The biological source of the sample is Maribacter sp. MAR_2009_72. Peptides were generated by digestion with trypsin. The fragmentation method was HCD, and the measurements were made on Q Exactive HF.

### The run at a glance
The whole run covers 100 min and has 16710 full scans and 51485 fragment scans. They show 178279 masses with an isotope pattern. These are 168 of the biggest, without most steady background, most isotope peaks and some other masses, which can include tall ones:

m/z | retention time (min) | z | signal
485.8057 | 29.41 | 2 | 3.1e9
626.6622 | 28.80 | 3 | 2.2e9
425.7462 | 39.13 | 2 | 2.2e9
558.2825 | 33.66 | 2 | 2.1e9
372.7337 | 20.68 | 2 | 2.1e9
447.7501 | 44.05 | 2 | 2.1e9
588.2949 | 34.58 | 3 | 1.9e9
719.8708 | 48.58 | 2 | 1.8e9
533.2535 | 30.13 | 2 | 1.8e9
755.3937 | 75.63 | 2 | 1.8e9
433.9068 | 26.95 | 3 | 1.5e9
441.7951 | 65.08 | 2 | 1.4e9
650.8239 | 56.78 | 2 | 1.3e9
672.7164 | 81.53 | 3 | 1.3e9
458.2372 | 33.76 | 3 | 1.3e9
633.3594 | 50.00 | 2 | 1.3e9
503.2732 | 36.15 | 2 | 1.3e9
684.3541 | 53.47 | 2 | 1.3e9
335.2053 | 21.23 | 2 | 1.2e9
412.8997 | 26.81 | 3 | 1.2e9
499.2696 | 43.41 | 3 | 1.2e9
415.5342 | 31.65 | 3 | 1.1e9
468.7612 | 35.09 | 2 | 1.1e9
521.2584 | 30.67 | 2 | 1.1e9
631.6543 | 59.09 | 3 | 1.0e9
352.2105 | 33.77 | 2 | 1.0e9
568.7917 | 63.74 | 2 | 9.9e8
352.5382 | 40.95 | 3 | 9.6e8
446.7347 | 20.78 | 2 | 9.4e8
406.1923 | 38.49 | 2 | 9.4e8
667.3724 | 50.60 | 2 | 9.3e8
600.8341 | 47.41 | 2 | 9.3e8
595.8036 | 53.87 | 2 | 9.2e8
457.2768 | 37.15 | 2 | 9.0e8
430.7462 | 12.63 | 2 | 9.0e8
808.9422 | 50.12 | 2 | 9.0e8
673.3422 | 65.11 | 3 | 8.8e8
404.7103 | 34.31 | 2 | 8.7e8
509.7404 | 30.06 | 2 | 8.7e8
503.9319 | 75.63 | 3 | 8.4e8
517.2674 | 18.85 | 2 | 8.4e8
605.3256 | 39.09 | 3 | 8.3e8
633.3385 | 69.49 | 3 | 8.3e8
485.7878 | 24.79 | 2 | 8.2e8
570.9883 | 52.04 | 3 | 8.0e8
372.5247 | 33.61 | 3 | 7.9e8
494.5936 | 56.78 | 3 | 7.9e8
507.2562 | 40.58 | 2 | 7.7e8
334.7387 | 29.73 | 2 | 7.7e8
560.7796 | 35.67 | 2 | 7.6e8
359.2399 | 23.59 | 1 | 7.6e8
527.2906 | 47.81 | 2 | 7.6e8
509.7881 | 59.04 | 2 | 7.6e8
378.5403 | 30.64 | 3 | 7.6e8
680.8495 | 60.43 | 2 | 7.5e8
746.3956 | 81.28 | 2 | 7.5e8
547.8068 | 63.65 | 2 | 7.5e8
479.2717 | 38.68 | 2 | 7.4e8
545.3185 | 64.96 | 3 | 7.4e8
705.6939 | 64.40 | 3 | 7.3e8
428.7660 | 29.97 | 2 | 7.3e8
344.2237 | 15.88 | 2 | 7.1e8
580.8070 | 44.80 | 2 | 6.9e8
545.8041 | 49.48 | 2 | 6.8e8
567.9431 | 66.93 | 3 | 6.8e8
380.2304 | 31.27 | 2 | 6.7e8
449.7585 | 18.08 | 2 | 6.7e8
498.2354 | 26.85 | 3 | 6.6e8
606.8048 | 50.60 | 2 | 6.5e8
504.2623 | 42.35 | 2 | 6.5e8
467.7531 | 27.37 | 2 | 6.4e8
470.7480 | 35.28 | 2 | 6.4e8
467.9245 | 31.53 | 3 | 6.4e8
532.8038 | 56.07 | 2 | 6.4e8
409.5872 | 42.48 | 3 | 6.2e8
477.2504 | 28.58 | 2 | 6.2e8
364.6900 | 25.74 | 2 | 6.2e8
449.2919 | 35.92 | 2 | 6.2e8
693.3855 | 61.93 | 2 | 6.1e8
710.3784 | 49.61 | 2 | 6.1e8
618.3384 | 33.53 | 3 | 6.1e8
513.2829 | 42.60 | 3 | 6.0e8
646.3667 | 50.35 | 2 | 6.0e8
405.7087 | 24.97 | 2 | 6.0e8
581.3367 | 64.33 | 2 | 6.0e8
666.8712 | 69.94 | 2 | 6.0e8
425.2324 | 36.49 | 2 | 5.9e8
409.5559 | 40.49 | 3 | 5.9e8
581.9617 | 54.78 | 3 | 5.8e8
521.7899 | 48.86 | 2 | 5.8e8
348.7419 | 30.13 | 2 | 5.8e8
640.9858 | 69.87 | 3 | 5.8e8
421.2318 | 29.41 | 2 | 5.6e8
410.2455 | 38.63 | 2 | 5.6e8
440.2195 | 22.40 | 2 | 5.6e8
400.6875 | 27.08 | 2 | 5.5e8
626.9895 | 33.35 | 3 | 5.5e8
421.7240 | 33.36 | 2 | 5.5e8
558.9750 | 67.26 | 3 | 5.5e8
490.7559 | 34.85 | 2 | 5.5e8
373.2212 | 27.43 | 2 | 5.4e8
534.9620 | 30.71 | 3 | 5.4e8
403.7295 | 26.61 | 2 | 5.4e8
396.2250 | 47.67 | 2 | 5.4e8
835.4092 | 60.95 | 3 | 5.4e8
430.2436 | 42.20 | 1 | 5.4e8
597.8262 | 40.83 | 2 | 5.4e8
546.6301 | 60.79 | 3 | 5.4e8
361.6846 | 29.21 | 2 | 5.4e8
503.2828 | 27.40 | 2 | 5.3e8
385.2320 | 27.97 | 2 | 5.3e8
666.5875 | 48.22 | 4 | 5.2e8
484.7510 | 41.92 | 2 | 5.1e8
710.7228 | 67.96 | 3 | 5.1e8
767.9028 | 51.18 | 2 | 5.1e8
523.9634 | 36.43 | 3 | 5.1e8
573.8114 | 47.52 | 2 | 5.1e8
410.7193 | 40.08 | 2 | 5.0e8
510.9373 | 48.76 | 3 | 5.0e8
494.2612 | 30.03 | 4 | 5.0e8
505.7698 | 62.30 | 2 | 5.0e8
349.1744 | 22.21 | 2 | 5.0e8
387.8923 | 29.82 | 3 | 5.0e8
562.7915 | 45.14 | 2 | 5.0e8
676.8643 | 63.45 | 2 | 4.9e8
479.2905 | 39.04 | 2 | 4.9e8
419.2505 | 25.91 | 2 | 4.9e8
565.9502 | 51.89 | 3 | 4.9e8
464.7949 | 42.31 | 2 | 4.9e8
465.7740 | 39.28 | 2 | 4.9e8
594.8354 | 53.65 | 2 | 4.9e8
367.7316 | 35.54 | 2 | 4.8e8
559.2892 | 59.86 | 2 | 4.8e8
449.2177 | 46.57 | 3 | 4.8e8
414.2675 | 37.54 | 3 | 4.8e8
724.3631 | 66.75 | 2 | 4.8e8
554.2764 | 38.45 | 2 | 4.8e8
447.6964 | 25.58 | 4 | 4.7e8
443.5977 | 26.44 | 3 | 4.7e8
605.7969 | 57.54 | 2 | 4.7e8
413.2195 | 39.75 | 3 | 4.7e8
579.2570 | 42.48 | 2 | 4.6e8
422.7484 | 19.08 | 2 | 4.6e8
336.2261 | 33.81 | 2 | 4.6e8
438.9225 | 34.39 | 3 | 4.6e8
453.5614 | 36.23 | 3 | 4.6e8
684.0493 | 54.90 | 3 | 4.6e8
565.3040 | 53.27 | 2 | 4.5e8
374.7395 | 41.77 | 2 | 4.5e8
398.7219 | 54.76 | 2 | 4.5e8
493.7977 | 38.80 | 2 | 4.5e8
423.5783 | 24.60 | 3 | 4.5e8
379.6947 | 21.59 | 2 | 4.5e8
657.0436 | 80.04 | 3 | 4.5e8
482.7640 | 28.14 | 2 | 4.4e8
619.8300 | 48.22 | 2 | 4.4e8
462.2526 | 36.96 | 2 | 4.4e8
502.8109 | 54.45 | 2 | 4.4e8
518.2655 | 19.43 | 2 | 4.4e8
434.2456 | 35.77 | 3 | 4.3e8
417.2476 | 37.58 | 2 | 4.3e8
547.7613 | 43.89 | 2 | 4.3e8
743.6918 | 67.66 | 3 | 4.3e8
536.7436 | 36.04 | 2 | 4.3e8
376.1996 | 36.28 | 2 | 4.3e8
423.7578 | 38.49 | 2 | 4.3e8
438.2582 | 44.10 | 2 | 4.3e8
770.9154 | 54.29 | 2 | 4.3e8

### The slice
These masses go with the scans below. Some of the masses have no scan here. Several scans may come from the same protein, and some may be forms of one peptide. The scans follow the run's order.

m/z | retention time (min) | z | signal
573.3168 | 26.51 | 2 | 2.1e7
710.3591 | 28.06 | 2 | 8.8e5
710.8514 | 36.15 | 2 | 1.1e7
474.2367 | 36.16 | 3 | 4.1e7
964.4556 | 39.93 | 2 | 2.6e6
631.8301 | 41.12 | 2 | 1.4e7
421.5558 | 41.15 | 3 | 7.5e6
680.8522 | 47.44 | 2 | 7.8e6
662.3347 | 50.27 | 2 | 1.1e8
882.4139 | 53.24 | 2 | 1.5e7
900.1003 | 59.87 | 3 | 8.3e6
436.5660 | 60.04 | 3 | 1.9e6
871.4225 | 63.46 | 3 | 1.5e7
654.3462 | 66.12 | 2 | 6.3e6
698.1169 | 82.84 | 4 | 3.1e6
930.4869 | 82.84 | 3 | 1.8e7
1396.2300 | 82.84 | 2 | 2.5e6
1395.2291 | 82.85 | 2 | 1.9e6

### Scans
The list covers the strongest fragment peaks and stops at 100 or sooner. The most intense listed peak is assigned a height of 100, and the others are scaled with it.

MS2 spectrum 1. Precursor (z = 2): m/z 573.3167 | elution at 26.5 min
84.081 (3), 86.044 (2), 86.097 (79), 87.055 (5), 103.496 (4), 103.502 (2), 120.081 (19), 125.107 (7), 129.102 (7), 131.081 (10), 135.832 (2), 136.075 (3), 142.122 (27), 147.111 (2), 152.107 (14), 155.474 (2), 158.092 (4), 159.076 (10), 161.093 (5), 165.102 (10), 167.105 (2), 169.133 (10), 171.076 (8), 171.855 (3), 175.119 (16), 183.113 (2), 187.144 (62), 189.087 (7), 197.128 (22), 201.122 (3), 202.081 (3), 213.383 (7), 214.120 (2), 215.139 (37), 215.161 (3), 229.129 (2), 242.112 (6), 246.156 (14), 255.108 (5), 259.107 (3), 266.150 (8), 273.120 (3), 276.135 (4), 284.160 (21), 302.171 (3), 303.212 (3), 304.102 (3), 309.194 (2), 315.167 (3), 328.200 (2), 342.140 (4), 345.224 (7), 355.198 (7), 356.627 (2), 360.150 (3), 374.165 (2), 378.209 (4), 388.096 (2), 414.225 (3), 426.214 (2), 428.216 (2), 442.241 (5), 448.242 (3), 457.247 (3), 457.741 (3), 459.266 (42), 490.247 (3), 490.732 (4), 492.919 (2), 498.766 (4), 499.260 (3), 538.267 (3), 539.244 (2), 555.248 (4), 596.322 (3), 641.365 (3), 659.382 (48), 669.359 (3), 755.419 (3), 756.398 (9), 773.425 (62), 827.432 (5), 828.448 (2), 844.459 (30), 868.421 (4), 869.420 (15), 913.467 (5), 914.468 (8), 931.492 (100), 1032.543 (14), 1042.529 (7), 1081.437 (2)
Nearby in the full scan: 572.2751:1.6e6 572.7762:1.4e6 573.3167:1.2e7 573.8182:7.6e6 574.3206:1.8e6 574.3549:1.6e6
Plausible peptides:
1) LTSANSINVAR	very strong
Interpreted peaks: {"y9+": 931.492, "L/I immonium": 86.097, "y7+": 773.425, "a2+": 187.144, "y6+": 659.382, "y4+": 459.266, "b2+": 215.139, "y8+": 844.459, "b2-H2O+": 197.128, "b3-H2O+": 284.160, "y1+": 175.119, "y2+": 246.156, "y10+": 1032.543, "SA internal": 159.076, "SA-CO internal": 131.081, "y7-NH3+": 756.398, "y9-NH3+": 914.468, "TS-H2O internal": 171.076, "y3+": 345.224, "b4-H2O+": 355.198, "TS internal": 189.087, "N immonium": 87.055, "y8-NH3+": 827.432, "SAN-H2O internal": 255.108, "TS-CO internal": 161.093, "y4-NH3+": 442.241, "y7-H2O++": 378.209, "y1-NH3+": 158.092, "y9-NH3++": 457.741, "NSI internal": 315.167, "SAN internal": 273.120, "b3+": 302.171, "b7-H2O+": 669.359, "y6-H2O+": 641.365, "y7-H2O+": 755.419, "SANS internal": 360.150, "y8-NH3++": 414.225, "NS internal": 202.081, "y9-H2O++": 457.247, "SI internal": 201.122, "SI-H2O internal": 183.113, "NV internal": 214.120, "TSAN internal": 374.165, "y2-NH3+": 229.129, "y3-NH3+": 328.200}

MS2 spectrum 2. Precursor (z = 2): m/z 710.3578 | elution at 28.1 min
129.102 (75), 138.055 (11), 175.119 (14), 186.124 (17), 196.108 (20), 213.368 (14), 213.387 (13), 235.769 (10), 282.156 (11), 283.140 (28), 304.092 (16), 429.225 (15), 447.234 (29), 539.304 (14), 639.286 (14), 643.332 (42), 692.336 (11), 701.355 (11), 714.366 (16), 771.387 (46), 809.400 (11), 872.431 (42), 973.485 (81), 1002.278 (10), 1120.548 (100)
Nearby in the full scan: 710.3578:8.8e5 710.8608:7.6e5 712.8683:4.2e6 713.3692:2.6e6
Plausible peptides:
1) NGKFTTGAPGWQR	very strong
Interpreted peaks: {"y10+": 1120.548, "y9+": 973.485, "y7+": 771.387, "y8+": 872.431, "y5+": 643.332, "b4+": 447.234, "b3-NH3+": 283.140, "GK internal": 186.124, "y6+": 714.366, "b4-H2O+": 429.225, "y1+": 175.119, "b3-H2O+": 282.156, "precursor-H2O++": 701.355}

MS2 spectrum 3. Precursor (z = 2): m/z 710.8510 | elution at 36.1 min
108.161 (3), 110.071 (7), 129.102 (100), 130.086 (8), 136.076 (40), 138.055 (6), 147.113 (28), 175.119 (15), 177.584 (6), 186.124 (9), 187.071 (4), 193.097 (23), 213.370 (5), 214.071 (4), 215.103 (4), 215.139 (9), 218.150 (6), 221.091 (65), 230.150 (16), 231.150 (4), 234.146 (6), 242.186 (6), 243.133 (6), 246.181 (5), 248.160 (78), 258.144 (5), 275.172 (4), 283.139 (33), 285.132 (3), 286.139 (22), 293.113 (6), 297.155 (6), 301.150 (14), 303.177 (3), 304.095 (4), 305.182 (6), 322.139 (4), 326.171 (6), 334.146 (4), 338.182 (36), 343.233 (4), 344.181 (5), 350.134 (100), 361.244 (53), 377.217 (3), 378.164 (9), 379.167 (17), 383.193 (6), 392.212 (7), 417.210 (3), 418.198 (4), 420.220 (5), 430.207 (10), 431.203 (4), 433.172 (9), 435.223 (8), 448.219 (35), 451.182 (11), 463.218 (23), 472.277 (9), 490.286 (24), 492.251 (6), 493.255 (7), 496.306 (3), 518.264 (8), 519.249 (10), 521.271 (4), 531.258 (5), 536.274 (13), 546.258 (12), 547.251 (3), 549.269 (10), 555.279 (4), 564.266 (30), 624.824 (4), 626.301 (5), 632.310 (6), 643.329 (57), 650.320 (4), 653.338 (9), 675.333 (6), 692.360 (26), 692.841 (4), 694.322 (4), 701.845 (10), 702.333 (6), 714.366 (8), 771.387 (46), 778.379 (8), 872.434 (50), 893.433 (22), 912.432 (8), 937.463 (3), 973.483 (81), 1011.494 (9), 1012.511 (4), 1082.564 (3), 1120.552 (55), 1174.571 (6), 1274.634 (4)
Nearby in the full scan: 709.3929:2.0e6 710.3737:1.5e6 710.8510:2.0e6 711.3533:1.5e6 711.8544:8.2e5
Compared with scan 2, the neutral mass is about 0.99 Da heavier. The peaks in common include scan 2's y1+, y5+, y6+, y7+, y8+, y9+ and y10+. Shifted by that mass: that scan's b4+ to 448.219.
Plausible peptides:
1) N[+0.9840]GKFTTGAPGWQR	very strong
Interpreted peaks: {"y9+": 973.483, "y5+": 643.329, "y10+": 1120.552, "y8+": 872.434, "y7+": 771.387, "b4+": 448.219, "b3-H2O+": 283.139, "y1+": 175.119, "b3+": 301.150, "b4-H2O+": 430.207, "b5+": 549.269, "precursor-H2O++": 701.845, "y12++": 653.338, "b8+": 778.379, "y6+": 714.366, "precursor-NH3++": 702.333, "y5-NH3+": 626.301, "b5-H2O+": 531.258, "a5+": 521.271, "y11++": 624.824, "b6+": 650.320, "KFT internal": 377.217, "y2+": 303.177}

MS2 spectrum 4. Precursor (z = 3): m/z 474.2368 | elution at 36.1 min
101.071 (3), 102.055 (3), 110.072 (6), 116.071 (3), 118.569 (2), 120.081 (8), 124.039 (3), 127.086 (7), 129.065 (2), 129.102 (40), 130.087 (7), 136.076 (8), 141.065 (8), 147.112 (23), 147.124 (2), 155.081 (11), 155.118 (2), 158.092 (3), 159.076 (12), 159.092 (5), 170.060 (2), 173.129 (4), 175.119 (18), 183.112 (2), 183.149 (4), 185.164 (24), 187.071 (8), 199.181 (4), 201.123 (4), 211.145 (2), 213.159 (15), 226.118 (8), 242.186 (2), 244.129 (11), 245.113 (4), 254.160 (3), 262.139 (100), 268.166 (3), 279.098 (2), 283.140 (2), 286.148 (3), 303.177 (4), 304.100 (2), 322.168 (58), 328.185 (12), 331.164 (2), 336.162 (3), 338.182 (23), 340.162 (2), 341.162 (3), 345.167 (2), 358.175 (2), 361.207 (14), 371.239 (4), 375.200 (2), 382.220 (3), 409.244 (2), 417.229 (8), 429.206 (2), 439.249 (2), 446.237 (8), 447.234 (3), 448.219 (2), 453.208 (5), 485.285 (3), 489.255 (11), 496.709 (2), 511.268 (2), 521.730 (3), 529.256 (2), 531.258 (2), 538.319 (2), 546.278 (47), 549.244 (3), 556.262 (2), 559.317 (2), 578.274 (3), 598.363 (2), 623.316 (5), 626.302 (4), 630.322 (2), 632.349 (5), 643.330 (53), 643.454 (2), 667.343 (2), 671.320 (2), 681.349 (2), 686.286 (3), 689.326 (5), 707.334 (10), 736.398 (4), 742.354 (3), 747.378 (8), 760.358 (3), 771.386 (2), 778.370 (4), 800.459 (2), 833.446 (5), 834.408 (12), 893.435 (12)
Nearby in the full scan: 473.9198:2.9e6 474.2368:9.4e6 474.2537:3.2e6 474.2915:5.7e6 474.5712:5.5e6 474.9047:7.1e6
Same neutral mass as scan 3, in a different charge state and at about the same time. Recurring here: that scan's b4+, b8+, y1+, y2+, y5+ and y7+.
Plausible peptides:
1) N[+0.9840]GKFTTGAPGWQR	strong
Interpreted peaks: {"y5++": 322.168, "y5+": 643.330, "y4+": 546.278, "y1+": 175.119, "y3+": 489.255, "b7+": 707.334, "F immonium": 120.081, "GAP internal": 226.118, "b7-H2O+": 689.326, "W immonium": 159.092, "b8+": 778.370, "y2+": 303.177, "y5-NH3+": 626.302, "y1-NH3+": 158.092, "Q immonium": 101.071, "y2-NH3+": 286.148, "PGW internal": 341.162, "b8-H2O+": 760.358, "y7+": 771.386, "b4+": 448.219, "y4-NH3+": 529.256, "b3-H2O+": 283.140, "b5-H2O+": 531.258, "b9-H2O++": 429.206, "b7-H2O++": 345.167}

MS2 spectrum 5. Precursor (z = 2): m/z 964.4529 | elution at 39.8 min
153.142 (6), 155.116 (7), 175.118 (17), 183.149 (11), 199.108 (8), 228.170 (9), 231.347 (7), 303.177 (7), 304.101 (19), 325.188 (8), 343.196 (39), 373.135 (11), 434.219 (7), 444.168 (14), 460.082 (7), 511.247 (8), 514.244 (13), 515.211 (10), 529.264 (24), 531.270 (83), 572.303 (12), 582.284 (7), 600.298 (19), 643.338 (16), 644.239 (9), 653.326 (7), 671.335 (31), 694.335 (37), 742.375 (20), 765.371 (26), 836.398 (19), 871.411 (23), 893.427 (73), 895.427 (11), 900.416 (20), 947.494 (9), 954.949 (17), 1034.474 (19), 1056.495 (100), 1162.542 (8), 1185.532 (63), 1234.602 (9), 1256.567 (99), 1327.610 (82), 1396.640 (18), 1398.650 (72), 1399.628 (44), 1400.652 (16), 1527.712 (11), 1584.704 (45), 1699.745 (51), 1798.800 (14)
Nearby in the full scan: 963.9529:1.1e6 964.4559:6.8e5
Plausible peptides: no confident match

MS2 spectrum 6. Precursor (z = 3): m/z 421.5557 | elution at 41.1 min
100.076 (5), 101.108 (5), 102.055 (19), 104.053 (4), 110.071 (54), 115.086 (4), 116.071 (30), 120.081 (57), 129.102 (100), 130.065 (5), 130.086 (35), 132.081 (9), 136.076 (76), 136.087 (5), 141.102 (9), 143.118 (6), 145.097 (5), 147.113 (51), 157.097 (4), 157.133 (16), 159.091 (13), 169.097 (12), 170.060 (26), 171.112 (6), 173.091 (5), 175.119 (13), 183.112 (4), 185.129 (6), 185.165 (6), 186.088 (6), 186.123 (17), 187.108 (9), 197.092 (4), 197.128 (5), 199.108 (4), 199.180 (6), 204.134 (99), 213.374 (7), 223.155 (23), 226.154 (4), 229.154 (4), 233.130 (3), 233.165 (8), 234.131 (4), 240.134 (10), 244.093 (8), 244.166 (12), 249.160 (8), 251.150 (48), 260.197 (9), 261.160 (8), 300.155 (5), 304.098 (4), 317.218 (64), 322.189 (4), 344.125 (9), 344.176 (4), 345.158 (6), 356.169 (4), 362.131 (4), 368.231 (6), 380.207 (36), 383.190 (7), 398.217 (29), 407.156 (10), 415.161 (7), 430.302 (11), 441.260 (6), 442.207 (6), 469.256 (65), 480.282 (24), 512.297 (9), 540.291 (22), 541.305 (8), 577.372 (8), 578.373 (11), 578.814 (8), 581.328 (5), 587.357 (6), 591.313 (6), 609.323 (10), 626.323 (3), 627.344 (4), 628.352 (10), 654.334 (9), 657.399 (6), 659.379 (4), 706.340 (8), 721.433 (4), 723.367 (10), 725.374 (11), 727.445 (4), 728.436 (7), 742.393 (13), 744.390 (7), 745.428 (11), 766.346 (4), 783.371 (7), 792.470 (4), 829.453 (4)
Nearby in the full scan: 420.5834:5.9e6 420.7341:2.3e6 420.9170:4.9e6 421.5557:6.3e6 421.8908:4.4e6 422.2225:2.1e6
Plausible peptides:
1) HLFAANEYLGK	very strong
Interpreted peaks: {"y1-H2O+": 129.102, "y2+": 204.134, "Y immonium": 136.076, "b4+": 469.256, "y3+": 317.218, "F immonium": 120.081, "H immonium": 110.071, "y1+": 147.113, "b2+": 251.150, "b3-H2O+": 380.207, "y1-NH3+": 130.086, "b3+": 398.217, "y4+": 480.282, "a2+": 223.155, "b5+": 540.291, "E immonium": 102.055, "y2-H2O+": 186.123, "NEY internal": 407.156, "y5+": 609.323, "y6+": 723.367, "b6+": 654.334, "y2-NH3+": 187.108, "a5+": 512.297, "NE internal": 244.093, "y6-NH3+": 706.340, "LF-CO internal": 233.165, "LF internal": 261.160, "b7-H2O++": 383.190, "b7+": 783.371, "a4+": 441.260, "LG-CO internal": 143.118, "y5-H2O+": 591.313, "LG internal": 171.112, "AN internal": 186.088, "K immonium": 101.108, "b7-NH3+": 766.346}

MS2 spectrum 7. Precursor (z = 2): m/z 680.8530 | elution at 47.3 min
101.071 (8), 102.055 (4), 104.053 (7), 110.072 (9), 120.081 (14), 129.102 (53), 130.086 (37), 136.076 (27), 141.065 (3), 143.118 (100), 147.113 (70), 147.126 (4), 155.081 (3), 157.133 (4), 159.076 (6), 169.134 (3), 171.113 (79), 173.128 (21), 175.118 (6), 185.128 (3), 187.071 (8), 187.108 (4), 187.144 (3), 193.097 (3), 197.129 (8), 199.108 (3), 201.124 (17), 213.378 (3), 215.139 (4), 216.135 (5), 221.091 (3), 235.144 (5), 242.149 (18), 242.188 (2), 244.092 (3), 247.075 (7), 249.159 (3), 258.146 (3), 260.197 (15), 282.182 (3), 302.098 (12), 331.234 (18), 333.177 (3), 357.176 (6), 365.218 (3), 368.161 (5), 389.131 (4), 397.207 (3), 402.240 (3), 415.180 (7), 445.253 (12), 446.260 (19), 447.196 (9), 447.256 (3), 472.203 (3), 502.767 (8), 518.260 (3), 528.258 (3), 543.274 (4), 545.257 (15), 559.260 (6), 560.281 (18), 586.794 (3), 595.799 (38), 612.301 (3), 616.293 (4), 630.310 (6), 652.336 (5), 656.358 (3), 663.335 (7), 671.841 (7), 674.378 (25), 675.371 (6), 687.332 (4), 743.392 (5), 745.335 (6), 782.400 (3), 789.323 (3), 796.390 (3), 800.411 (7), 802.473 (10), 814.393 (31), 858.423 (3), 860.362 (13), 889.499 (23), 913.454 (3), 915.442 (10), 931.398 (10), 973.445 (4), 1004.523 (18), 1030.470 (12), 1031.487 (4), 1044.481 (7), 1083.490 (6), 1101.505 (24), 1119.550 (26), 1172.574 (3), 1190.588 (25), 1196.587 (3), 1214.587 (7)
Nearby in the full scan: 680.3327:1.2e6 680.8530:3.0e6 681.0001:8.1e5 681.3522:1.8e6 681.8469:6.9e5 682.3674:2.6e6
Plausible peptides:
1) GLADDSKLDDAIK	very strong
Interpreted peaks: {"a2+": 143.118, "b2+": 171.113, "y1+": 147.113, "y1-H2O+": 129.102, "y11++": 595.799, "y1-NH3+": 130.086, "y10+": 1119.550, "y11+": 1190.588, "y6+": 674.378, "b11+": 1101.505, "y8+": 889.499, "y4+": 446.260, "y10++": 560.281, "y3+": 331.234, "b3+": 242.149, "y9+": 1004.523, "y2+": 260.197, "ADD internal": 302.098, "b10+": 1030.470, "y8++": 445.253, "y7+": 802.473, "b9+": 915.442, "y9++": 502.767, "AD internal": 187.071, "b12+": 1214.587, "LADD internal": 415.180, "precursor-H2O++": 671.841, "b8+": 800.411, "AD-CO internal": 159.076, "b11-H2O+": 1083.490, "b4+": 357.176, "y12++": 652.336, "SK internal": 216.135, "b7+": 687.332, "y5-H2O+": 543.274, "ADDS internal": 389.131, "LA-CO internal": 157.133, "y6-H2O+": 656.358, "LA internal": 185.128, "b8-H2O+": 782.400, "y11-H2O+": 1172.574, "b12-H2O+": 1196.587, "b5+": 472.203, "y11-H2O++": 586.794, "y2-H2O+": 242.188}

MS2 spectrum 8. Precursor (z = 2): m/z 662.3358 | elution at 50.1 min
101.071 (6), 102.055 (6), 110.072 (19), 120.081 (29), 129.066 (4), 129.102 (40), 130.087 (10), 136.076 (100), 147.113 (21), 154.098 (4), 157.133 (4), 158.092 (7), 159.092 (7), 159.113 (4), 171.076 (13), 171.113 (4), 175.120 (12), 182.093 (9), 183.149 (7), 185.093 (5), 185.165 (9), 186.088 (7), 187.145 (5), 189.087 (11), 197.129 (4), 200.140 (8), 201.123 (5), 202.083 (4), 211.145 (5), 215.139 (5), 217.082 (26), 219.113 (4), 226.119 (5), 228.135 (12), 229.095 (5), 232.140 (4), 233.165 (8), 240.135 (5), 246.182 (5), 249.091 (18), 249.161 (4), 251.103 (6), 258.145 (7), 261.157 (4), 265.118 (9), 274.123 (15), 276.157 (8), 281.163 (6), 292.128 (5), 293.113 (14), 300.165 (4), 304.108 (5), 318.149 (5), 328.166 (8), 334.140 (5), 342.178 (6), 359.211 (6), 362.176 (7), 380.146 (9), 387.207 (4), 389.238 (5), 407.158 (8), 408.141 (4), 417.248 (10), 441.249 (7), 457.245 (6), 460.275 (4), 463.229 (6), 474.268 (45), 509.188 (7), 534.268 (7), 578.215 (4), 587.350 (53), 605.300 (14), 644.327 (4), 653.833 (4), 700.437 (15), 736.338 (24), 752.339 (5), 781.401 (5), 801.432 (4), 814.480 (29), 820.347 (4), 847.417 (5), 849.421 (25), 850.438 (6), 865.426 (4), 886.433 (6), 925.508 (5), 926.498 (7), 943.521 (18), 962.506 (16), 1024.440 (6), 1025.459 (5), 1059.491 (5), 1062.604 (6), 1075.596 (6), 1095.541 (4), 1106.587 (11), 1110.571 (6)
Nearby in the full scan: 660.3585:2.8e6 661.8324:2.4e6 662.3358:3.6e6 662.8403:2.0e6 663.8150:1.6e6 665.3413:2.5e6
Plausible peptides:
1) TDYENILGGNVK as its M+1 isotope	strong
Interpreted peaks: {"Y immonium": 136.076, "y6+": 587.350, "y5+": 474.268, "y1-H2O+": 129.102, "y8+": 814.480, "b2+": 217.082, "y1+": 147.113, "y9+": 943.521, "y7+": 700.437, "LGG internal": 228.135, "a2+": 189.087, "y10+": 1106.587, "y4+": 417.248, "y1-NH3+": 130.087, "b3+": 380.146, "YEN internal": 407.158, "b4+": 509.188, "y9-NH3+": 926.498, "y5-NH3+": 457.245, "E immonium": 102.055, "LGGN internal": 342.178, "GGN internal": 229.095, "y9-H2O+": 925.508, "y2+": 246.182, "DYE internal": 408.141}

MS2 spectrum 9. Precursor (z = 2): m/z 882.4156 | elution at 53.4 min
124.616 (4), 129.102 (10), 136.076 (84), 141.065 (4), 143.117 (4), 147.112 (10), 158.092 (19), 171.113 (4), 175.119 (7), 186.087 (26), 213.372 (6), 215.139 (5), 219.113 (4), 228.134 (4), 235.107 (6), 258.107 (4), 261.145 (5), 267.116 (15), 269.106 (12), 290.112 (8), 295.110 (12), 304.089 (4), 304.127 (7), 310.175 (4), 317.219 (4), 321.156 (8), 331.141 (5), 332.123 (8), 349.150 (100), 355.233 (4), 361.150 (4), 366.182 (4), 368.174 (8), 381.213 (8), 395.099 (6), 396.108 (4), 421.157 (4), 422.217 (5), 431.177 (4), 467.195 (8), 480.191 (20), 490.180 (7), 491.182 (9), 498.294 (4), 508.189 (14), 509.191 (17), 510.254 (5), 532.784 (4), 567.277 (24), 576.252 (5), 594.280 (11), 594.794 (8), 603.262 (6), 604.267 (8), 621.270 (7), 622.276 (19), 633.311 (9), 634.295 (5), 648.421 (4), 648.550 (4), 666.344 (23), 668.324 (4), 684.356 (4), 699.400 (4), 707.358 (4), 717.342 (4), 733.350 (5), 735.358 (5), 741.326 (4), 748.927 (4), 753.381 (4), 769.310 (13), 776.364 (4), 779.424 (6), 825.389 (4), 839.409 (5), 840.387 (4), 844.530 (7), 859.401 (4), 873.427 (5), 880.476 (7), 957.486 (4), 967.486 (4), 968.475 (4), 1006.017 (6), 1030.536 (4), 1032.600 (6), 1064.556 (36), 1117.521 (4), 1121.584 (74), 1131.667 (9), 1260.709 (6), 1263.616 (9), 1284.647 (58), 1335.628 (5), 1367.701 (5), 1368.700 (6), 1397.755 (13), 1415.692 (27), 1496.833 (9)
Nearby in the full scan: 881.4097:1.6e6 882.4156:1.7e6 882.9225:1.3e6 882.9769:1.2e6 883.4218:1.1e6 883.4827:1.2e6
Plausible peptides:
1) NAYMYGPSTIVGEAYK	very strong
Interpreted peaks: {"b3+": 349.150, "Y immonium": 136.076, "y11+": 1121.584, "y12+": 1284.647, "y10+": 1064.556, "y13+": 1415.692, "b2+": 186.087, "y5+": 567.277, "y6+": 666.344, "b4+": 480.191, "a2+": 158.092, "YM-CO internal": 267.116, "YM internal": 295.110, "y1+": 147.112, "y1-H2O+": 129.102, "a3+": 321.156, "y3+": 381.213, "b3-NH3+": 332.123, "y8+": 880.476, "y7+": 779.424, "AY internal": 235.107, "b3-H2O+": 331.141, "TI internal": 215.139, "y4+": 510.254, "y10++": 532.784, "PSTIV internal": 498.294, "y2+": 310.175, "GEA internal": 258.107, "y15++": 825.389}

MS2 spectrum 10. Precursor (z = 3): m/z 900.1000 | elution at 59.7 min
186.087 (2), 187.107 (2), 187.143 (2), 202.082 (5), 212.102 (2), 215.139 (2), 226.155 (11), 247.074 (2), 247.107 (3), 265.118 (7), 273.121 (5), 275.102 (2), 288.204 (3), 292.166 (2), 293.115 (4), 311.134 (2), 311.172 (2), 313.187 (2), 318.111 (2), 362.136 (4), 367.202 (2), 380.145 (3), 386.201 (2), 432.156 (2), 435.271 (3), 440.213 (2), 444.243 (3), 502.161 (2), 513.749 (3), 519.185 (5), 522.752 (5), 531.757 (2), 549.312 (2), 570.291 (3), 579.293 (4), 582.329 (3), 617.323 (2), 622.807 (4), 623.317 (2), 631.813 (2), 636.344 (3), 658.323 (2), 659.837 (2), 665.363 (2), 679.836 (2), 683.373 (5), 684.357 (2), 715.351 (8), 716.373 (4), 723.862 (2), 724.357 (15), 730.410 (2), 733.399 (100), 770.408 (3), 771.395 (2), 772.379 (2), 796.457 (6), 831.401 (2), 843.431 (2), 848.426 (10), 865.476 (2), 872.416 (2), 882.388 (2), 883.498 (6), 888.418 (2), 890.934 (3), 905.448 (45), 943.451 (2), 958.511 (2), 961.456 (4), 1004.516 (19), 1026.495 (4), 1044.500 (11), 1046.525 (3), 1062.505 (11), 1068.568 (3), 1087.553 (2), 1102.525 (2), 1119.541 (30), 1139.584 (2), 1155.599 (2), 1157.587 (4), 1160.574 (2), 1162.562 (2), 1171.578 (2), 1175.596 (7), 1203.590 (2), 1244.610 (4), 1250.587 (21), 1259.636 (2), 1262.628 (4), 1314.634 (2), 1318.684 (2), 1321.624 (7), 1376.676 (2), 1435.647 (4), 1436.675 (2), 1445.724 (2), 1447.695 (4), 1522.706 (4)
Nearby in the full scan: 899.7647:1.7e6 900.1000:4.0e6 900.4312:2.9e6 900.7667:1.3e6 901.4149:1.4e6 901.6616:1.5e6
Plausible peptides:
1) EYSPKPSTATISNAMDVGDPSNFIR as its M+1 isotope	very strong
Interpreted peaks: {"y6+": 733.399, "y8+": 905.448, "y10+": 1119.541, "y11+": 1250.587, "y9+": 1004.516, "b14++": 724.357, "b10-H2O+": 1044.500, "PK internal": 226.155, "b10+": 1062.505, "y7+": 848.426, "b14-H2O++": 715.351, "b11+": 1175.596, "a2+": 265.118, "y12+": 1321.624, "b10-H2O++": 522.752, "SNA internal": 273.121, "SN internal": 202.082, "b9+": 961.456, "y6-NH3+": 716.373, "y13+": 1435.647, "b11-H2O++": 579.293, "b2+": 293.115, "b14+": 1447.695, "b12-H2O++": 622.807, "b3-H2O+": 362.136, "y14+": 1522.706, "b11-H2O+": 1157.587, "b12+": 1262.628, "b12-H2O+": 1244.610, "y2+": 288.204, "y3+": 435.271, "PKPSTA internal": 582.329, "y5+": 636.344, "b3+": 380.145, "MD internal": 247.074, "y4+": 549.312, "b2-H2O+": 275.102, "y6++": 367.202, "AMD internal": 318.111, "b13+": 1376.676, "y8-NH3+": 888.418, "b12++": 631.813, "b9-H2O+": 943.451, "SPK internal": 313.187, "TI-CO internal": 187.143, "NAMD internal": 432.156, "b8-H2O+": 872.416, "b10++": 531.757, "b13-H2O++": 679.836, "y10-NH3+": 1102.525, "TI internal": 215.139, "ISNA internal": 386.201, "y7-NH3+": 831.401, "NA internal": 186.087}

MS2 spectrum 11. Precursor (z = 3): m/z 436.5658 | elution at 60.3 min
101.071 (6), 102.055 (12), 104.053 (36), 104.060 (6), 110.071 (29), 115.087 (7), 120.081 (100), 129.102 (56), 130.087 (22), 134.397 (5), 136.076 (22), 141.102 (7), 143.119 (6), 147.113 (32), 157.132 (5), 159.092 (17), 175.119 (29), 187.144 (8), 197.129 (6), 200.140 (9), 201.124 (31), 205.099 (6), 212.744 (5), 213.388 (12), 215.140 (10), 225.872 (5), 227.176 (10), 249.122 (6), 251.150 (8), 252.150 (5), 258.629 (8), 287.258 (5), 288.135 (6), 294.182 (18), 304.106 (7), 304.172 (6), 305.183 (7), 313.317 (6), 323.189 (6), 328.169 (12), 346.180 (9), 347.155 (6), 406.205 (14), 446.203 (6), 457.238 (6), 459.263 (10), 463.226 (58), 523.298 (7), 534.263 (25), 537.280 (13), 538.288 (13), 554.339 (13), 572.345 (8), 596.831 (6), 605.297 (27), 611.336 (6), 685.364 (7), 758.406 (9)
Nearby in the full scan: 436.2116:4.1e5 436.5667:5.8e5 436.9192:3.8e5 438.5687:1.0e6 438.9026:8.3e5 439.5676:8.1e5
Plausible peptides:
1) MTLLLMAAGSGSR	very strong
Interpreted peaks: {"y5+": 463.226, "M immonium": 104.053, "y1+": 175.119, "y7+": 605.297, "y6+": 534.263, "y4+": 406.205, "b5-H2O+": 554.339, "b3-H2O+": 328.169, "b4+": 459.263, "b3+": 346.180, "b5+": 572.345, "y6-H2O++": 258.629, "y5-NH3+": 446.203, "a2+": 205.099}

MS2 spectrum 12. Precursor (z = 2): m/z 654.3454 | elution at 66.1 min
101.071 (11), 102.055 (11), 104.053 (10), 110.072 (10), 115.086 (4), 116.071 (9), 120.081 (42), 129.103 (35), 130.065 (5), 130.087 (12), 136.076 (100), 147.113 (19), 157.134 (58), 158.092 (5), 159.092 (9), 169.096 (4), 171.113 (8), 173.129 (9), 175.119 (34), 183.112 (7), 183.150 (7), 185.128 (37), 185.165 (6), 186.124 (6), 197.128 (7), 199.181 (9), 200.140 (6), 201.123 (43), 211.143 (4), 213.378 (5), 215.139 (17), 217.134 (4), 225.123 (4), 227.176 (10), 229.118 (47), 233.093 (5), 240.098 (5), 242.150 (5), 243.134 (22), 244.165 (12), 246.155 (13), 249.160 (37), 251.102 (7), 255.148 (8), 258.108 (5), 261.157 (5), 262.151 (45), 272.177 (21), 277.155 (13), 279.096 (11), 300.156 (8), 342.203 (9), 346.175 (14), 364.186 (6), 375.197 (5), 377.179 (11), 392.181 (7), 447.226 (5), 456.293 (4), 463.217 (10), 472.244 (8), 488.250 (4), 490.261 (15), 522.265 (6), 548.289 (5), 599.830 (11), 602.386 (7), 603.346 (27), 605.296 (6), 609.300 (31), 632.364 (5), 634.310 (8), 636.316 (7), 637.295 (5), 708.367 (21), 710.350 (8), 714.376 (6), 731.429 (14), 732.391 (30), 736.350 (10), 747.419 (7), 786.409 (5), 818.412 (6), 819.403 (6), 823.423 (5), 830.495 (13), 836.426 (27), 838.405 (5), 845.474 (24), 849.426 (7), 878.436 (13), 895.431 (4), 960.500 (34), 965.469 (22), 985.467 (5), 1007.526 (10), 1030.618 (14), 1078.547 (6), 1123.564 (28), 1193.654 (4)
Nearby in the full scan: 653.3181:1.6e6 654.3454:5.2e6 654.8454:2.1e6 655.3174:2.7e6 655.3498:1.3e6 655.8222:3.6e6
The same neutral mass as scan 11, in a different charge state, but 6 min later. Recurring here: scan 11's b3+, y1+, y5+ and y7+.
Plausible peptides:
1) MTLLLMAAGSGSR	moderate
Interpreted peaks: {"y2+": 262.151, "y1+": 175.119, "b8+": 845.474, "b3+": 346.175, "M immonium": 104.053, "y5+": 463.217, "y8+": 736.350, "y9+": 849.426, "y7+": 605.296, "y1-NH3+": 158.092, "b2+": 233.093}
Probably co-isolated: DLLEQVSFEAR [z=2] - b2+ 229.118, y2+ 246.155, b3+ 342.203, y3+ 375.197, y4+ 522.265, y5+ 609.300, y6+ 708.367, y7+ 836.426, y8+ 965.469, y9+ 1078.547

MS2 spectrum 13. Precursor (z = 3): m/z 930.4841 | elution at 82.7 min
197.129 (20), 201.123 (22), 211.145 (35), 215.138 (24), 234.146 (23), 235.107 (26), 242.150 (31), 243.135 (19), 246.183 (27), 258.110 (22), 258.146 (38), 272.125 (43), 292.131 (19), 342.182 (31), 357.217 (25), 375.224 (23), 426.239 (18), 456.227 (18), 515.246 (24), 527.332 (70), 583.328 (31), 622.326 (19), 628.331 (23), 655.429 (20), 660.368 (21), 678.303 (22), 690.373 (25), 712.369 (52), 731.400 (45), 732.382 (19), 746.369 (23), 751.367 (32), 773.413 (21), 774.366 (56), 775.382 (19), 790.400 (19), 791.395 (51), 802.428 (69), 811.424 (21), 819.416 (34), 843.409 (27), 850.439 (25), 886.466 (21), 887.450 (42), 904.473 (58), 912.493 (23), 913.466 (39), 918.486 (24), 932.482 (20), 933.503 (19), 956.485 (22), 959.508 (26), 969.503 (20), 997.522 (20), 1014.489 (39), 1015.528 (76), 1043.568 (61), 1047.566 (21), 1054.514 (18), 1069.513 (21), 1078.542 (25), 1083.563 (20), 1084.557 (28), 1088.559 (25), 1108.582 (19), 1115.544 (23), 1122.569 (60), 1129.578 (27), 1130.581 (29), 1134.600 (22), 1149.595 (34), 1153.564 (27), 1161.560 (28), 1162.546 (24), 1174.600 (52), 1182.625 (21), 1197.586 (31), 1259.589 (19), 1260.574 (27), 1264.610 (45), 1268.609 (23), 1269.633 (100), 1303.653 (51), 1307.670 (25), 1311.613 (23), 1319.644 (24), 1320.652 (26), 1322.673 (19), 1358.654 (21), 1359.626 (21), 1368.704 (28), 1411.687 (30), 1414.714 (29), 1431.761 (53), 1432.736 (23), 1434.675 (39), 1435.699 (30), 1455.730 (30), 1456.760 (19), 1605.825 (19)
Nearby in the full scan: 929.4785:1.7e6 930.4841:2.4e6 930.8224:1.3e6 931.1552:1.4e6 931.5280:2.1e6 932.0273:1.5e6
Plausible peptides:
1) IANSELYIPLMIQEMLQANEIEVK	strong
Interpreted peaks: {"y7+": 802.428, "y9+": 1043.568, "b8+": 904.473, "b7-NH3+": 774.366, "PLMIQE internal": 712.369, "y10+": 1174.600, "y11+": 1303.653, "b7+": 791.395, "y6+": 731.400, "b8-NH3+": 887.450, "y8-NH3+": 913.466, "PLM internal": 342.182, "PLMIQ internal": 583.328, "y2+": 246.183, "y19-NH3++": 1129.578, "y3-H2O+": 357.217, "b5+": 515.246, "b6+": 628.331, "y8-H2O+": 912.493, "y3+": 375.224, "b8-H2O+": 886.466}

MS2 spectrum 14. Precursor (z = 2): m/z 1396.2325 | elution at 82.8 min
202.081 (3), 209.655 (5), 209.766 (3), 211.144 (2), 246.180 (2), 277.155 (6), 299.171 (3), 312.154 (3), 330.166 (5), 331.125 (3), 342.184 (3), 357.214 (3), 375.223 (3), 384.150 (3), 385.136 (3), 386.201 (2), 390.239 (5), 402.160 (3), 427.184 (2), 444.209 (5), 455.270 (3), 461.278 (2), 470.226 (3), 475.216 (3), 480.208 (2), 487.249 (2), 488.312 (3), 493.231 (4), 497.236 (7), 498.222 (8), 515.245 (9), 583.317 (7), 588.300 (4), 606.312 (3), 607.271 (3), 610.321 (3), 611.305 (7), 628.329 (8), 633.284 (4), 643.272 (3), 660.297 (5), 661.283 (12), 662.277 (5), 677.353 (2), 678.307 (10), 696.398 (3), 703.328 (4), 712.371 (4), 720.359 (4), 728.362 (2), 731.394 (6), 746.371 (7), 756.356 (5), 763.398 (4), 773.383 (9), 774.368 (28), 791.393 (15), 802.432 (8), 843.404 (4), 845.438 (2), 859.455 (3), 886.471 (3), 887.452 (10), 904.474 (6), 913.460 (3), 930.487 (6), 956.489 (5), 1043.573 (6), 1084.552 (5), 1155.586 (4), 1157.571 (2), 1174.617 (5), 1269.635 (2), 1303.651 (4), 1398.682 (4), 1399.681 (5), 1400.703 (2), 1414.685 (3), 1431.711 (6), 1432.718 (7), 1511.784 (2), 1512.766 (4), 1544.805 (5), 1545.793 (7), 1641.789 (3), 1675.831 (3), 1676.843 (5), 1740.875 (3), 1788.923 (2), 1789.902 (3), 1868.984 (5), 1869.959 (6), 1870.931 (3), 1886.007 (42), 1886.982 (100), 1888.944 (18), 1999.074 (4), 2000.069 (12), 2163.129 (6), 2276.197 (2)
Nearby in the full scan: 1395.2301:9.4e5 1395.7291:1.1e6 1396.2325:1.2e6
Plausible peptides:
1) IANSELYIPLMIQEMLQANEIEVK as its M+2 isotope	weak
2) IANSELYIPLMIQ[+0.9840]EMLQANEIEVK as its M+1 isotope	weak
Interpreted peaks, taking the likeliest candidate: {"b7-NH3+": 774.368, "b7+": 791.393, "y17+ 13C": 2000.069, "b8-NH3+": 887.452, "b5+": 515.245, "b7-H2O+": 773.383, "b6+": 628.329, "y7+": 802.432, "b5-NH3+": 498.222, "y12+ 13C": 1432.718, "b6-NH3+": 611.305, "b5-H2O+": 497.236, "y8+": 930.487, "y9+": 1043.573, "b8+": 904.474, "y6+": 731.394, "y12+": 1431.711, "SEL internal": 330.166, "NSEL internal": 444.209, "y14+ 13C": 1676.843, "y13+": 1544.805, "y10+": 1174.617, "LYI internal": 390.239, "y11+": 1303.651, "PLMIQE internal": 712.371, "y17+": 1999.074, "a7+": 763.398, "SELY internal": 493.231, "PLM internal": 342.184, "b3+": 299.171, "y12-NH3+": 1414.685, "NSE internal": 331.125, "ANSE internal": 402.160, "y8-NH3+": 913.460, "y14+": 1675.831, "b6-H2O+": 610.321, "y3+": 375.223, "b8-H2O+": 886.471, "SEL-H2O internal": 312.154, "y4+": 488.312, "y3-H2O+": 357.214, "IPLM internal": 455.270, "y15+": 1788.923, "y2+": 246.180, "y10-NH3+": 1157.571, "a5+": 487.249, "b4+": 386.201}

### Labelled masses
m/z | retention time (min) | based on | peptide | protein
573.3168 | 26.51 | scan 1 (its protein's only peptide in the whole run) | LTSANSINVAR | Threonine synthase (A0ABY0U4D3) (rests on one peptide)
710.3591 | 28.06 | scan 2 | NGKFTTGAPGWQR | -
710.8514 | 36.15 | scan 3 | N[+0.9840]GKFTTGAPGWQR | -
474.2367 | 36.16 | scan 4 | N[+0.9840]GKFTTGAPGWQR | -
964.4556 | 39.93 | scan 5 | not assigned | -
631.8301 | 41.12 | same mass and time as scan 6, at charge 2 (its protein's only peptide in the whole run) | HLFAANEYLGK | tgt (rests on one peptide)
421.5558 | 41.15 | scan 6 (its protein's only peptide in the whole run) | HLFAANEYLGK | tgt (rests on one peptide)
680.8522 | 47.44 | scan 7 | GLADDSKLDDAIK | -
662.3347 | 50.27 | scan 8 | TDYENILGGNVK as its M+1 isotope | TonB-dependent receptor (A0A223V4V0)
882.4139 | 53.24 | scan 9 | NAYMYGPSTIVGEAYK | -
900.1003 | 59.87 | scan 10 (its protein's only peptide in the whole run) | EYSPKPSTATISNAMDVGDPSNFIR as its M+1 isotope | Threonine synthase (A0ABY0U4D3) (rests on one peptide)
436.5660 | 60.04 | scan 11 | MTLLLMAAGSGSR | Nucleotidyl transferase (A0A1H4MIW3)
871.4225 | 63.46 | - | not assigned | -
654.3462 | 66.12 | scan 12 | MTLLLMAAGSGSR (uncertain) | Nucleotidyl transferase (A0A1H4MIW3), if the peptide is right
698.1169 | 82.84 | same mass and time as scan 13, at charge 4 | IANSELYIPLMIQEMLQANEIEVK | Nucleotidyl transferase (A0A1H4MIW3)
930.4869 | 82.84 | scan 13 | IANSELYIPLMIQEMLQANEIEVK | Nucleotidyl transferase (A0A1H4MIW3)
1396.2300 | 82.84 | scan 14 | IANSELYIPLMIQEMLQANEIEVK as its M+2 isotope (uncertain) | Nucleotidyl transferase (A0A1H4MIW3)
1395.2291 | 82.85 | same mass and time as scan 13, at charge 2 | IANSELYIPLMIQEMLQANEIEVK | Nucleotidyl transferase (A0A1H4MIW3)

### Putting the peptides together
- Scans 1 and 10: 2 peptides of Threonine synthase (SAMN05192545_0673, A0ABY0U4D3, Maribacter dokdonensis). These scans cover residues 210-220 and 288-312 of its 431 residues.
- Scans 11, 13 and 14: 2 peptides of Nucleotidyl transferase (SAMN05192540_1643, A0A1H4MIW3, Maribacter dokdonensis). These scans cover residues 1-13 and 230-253 of its 302 residues. Scan 12 may belong here too.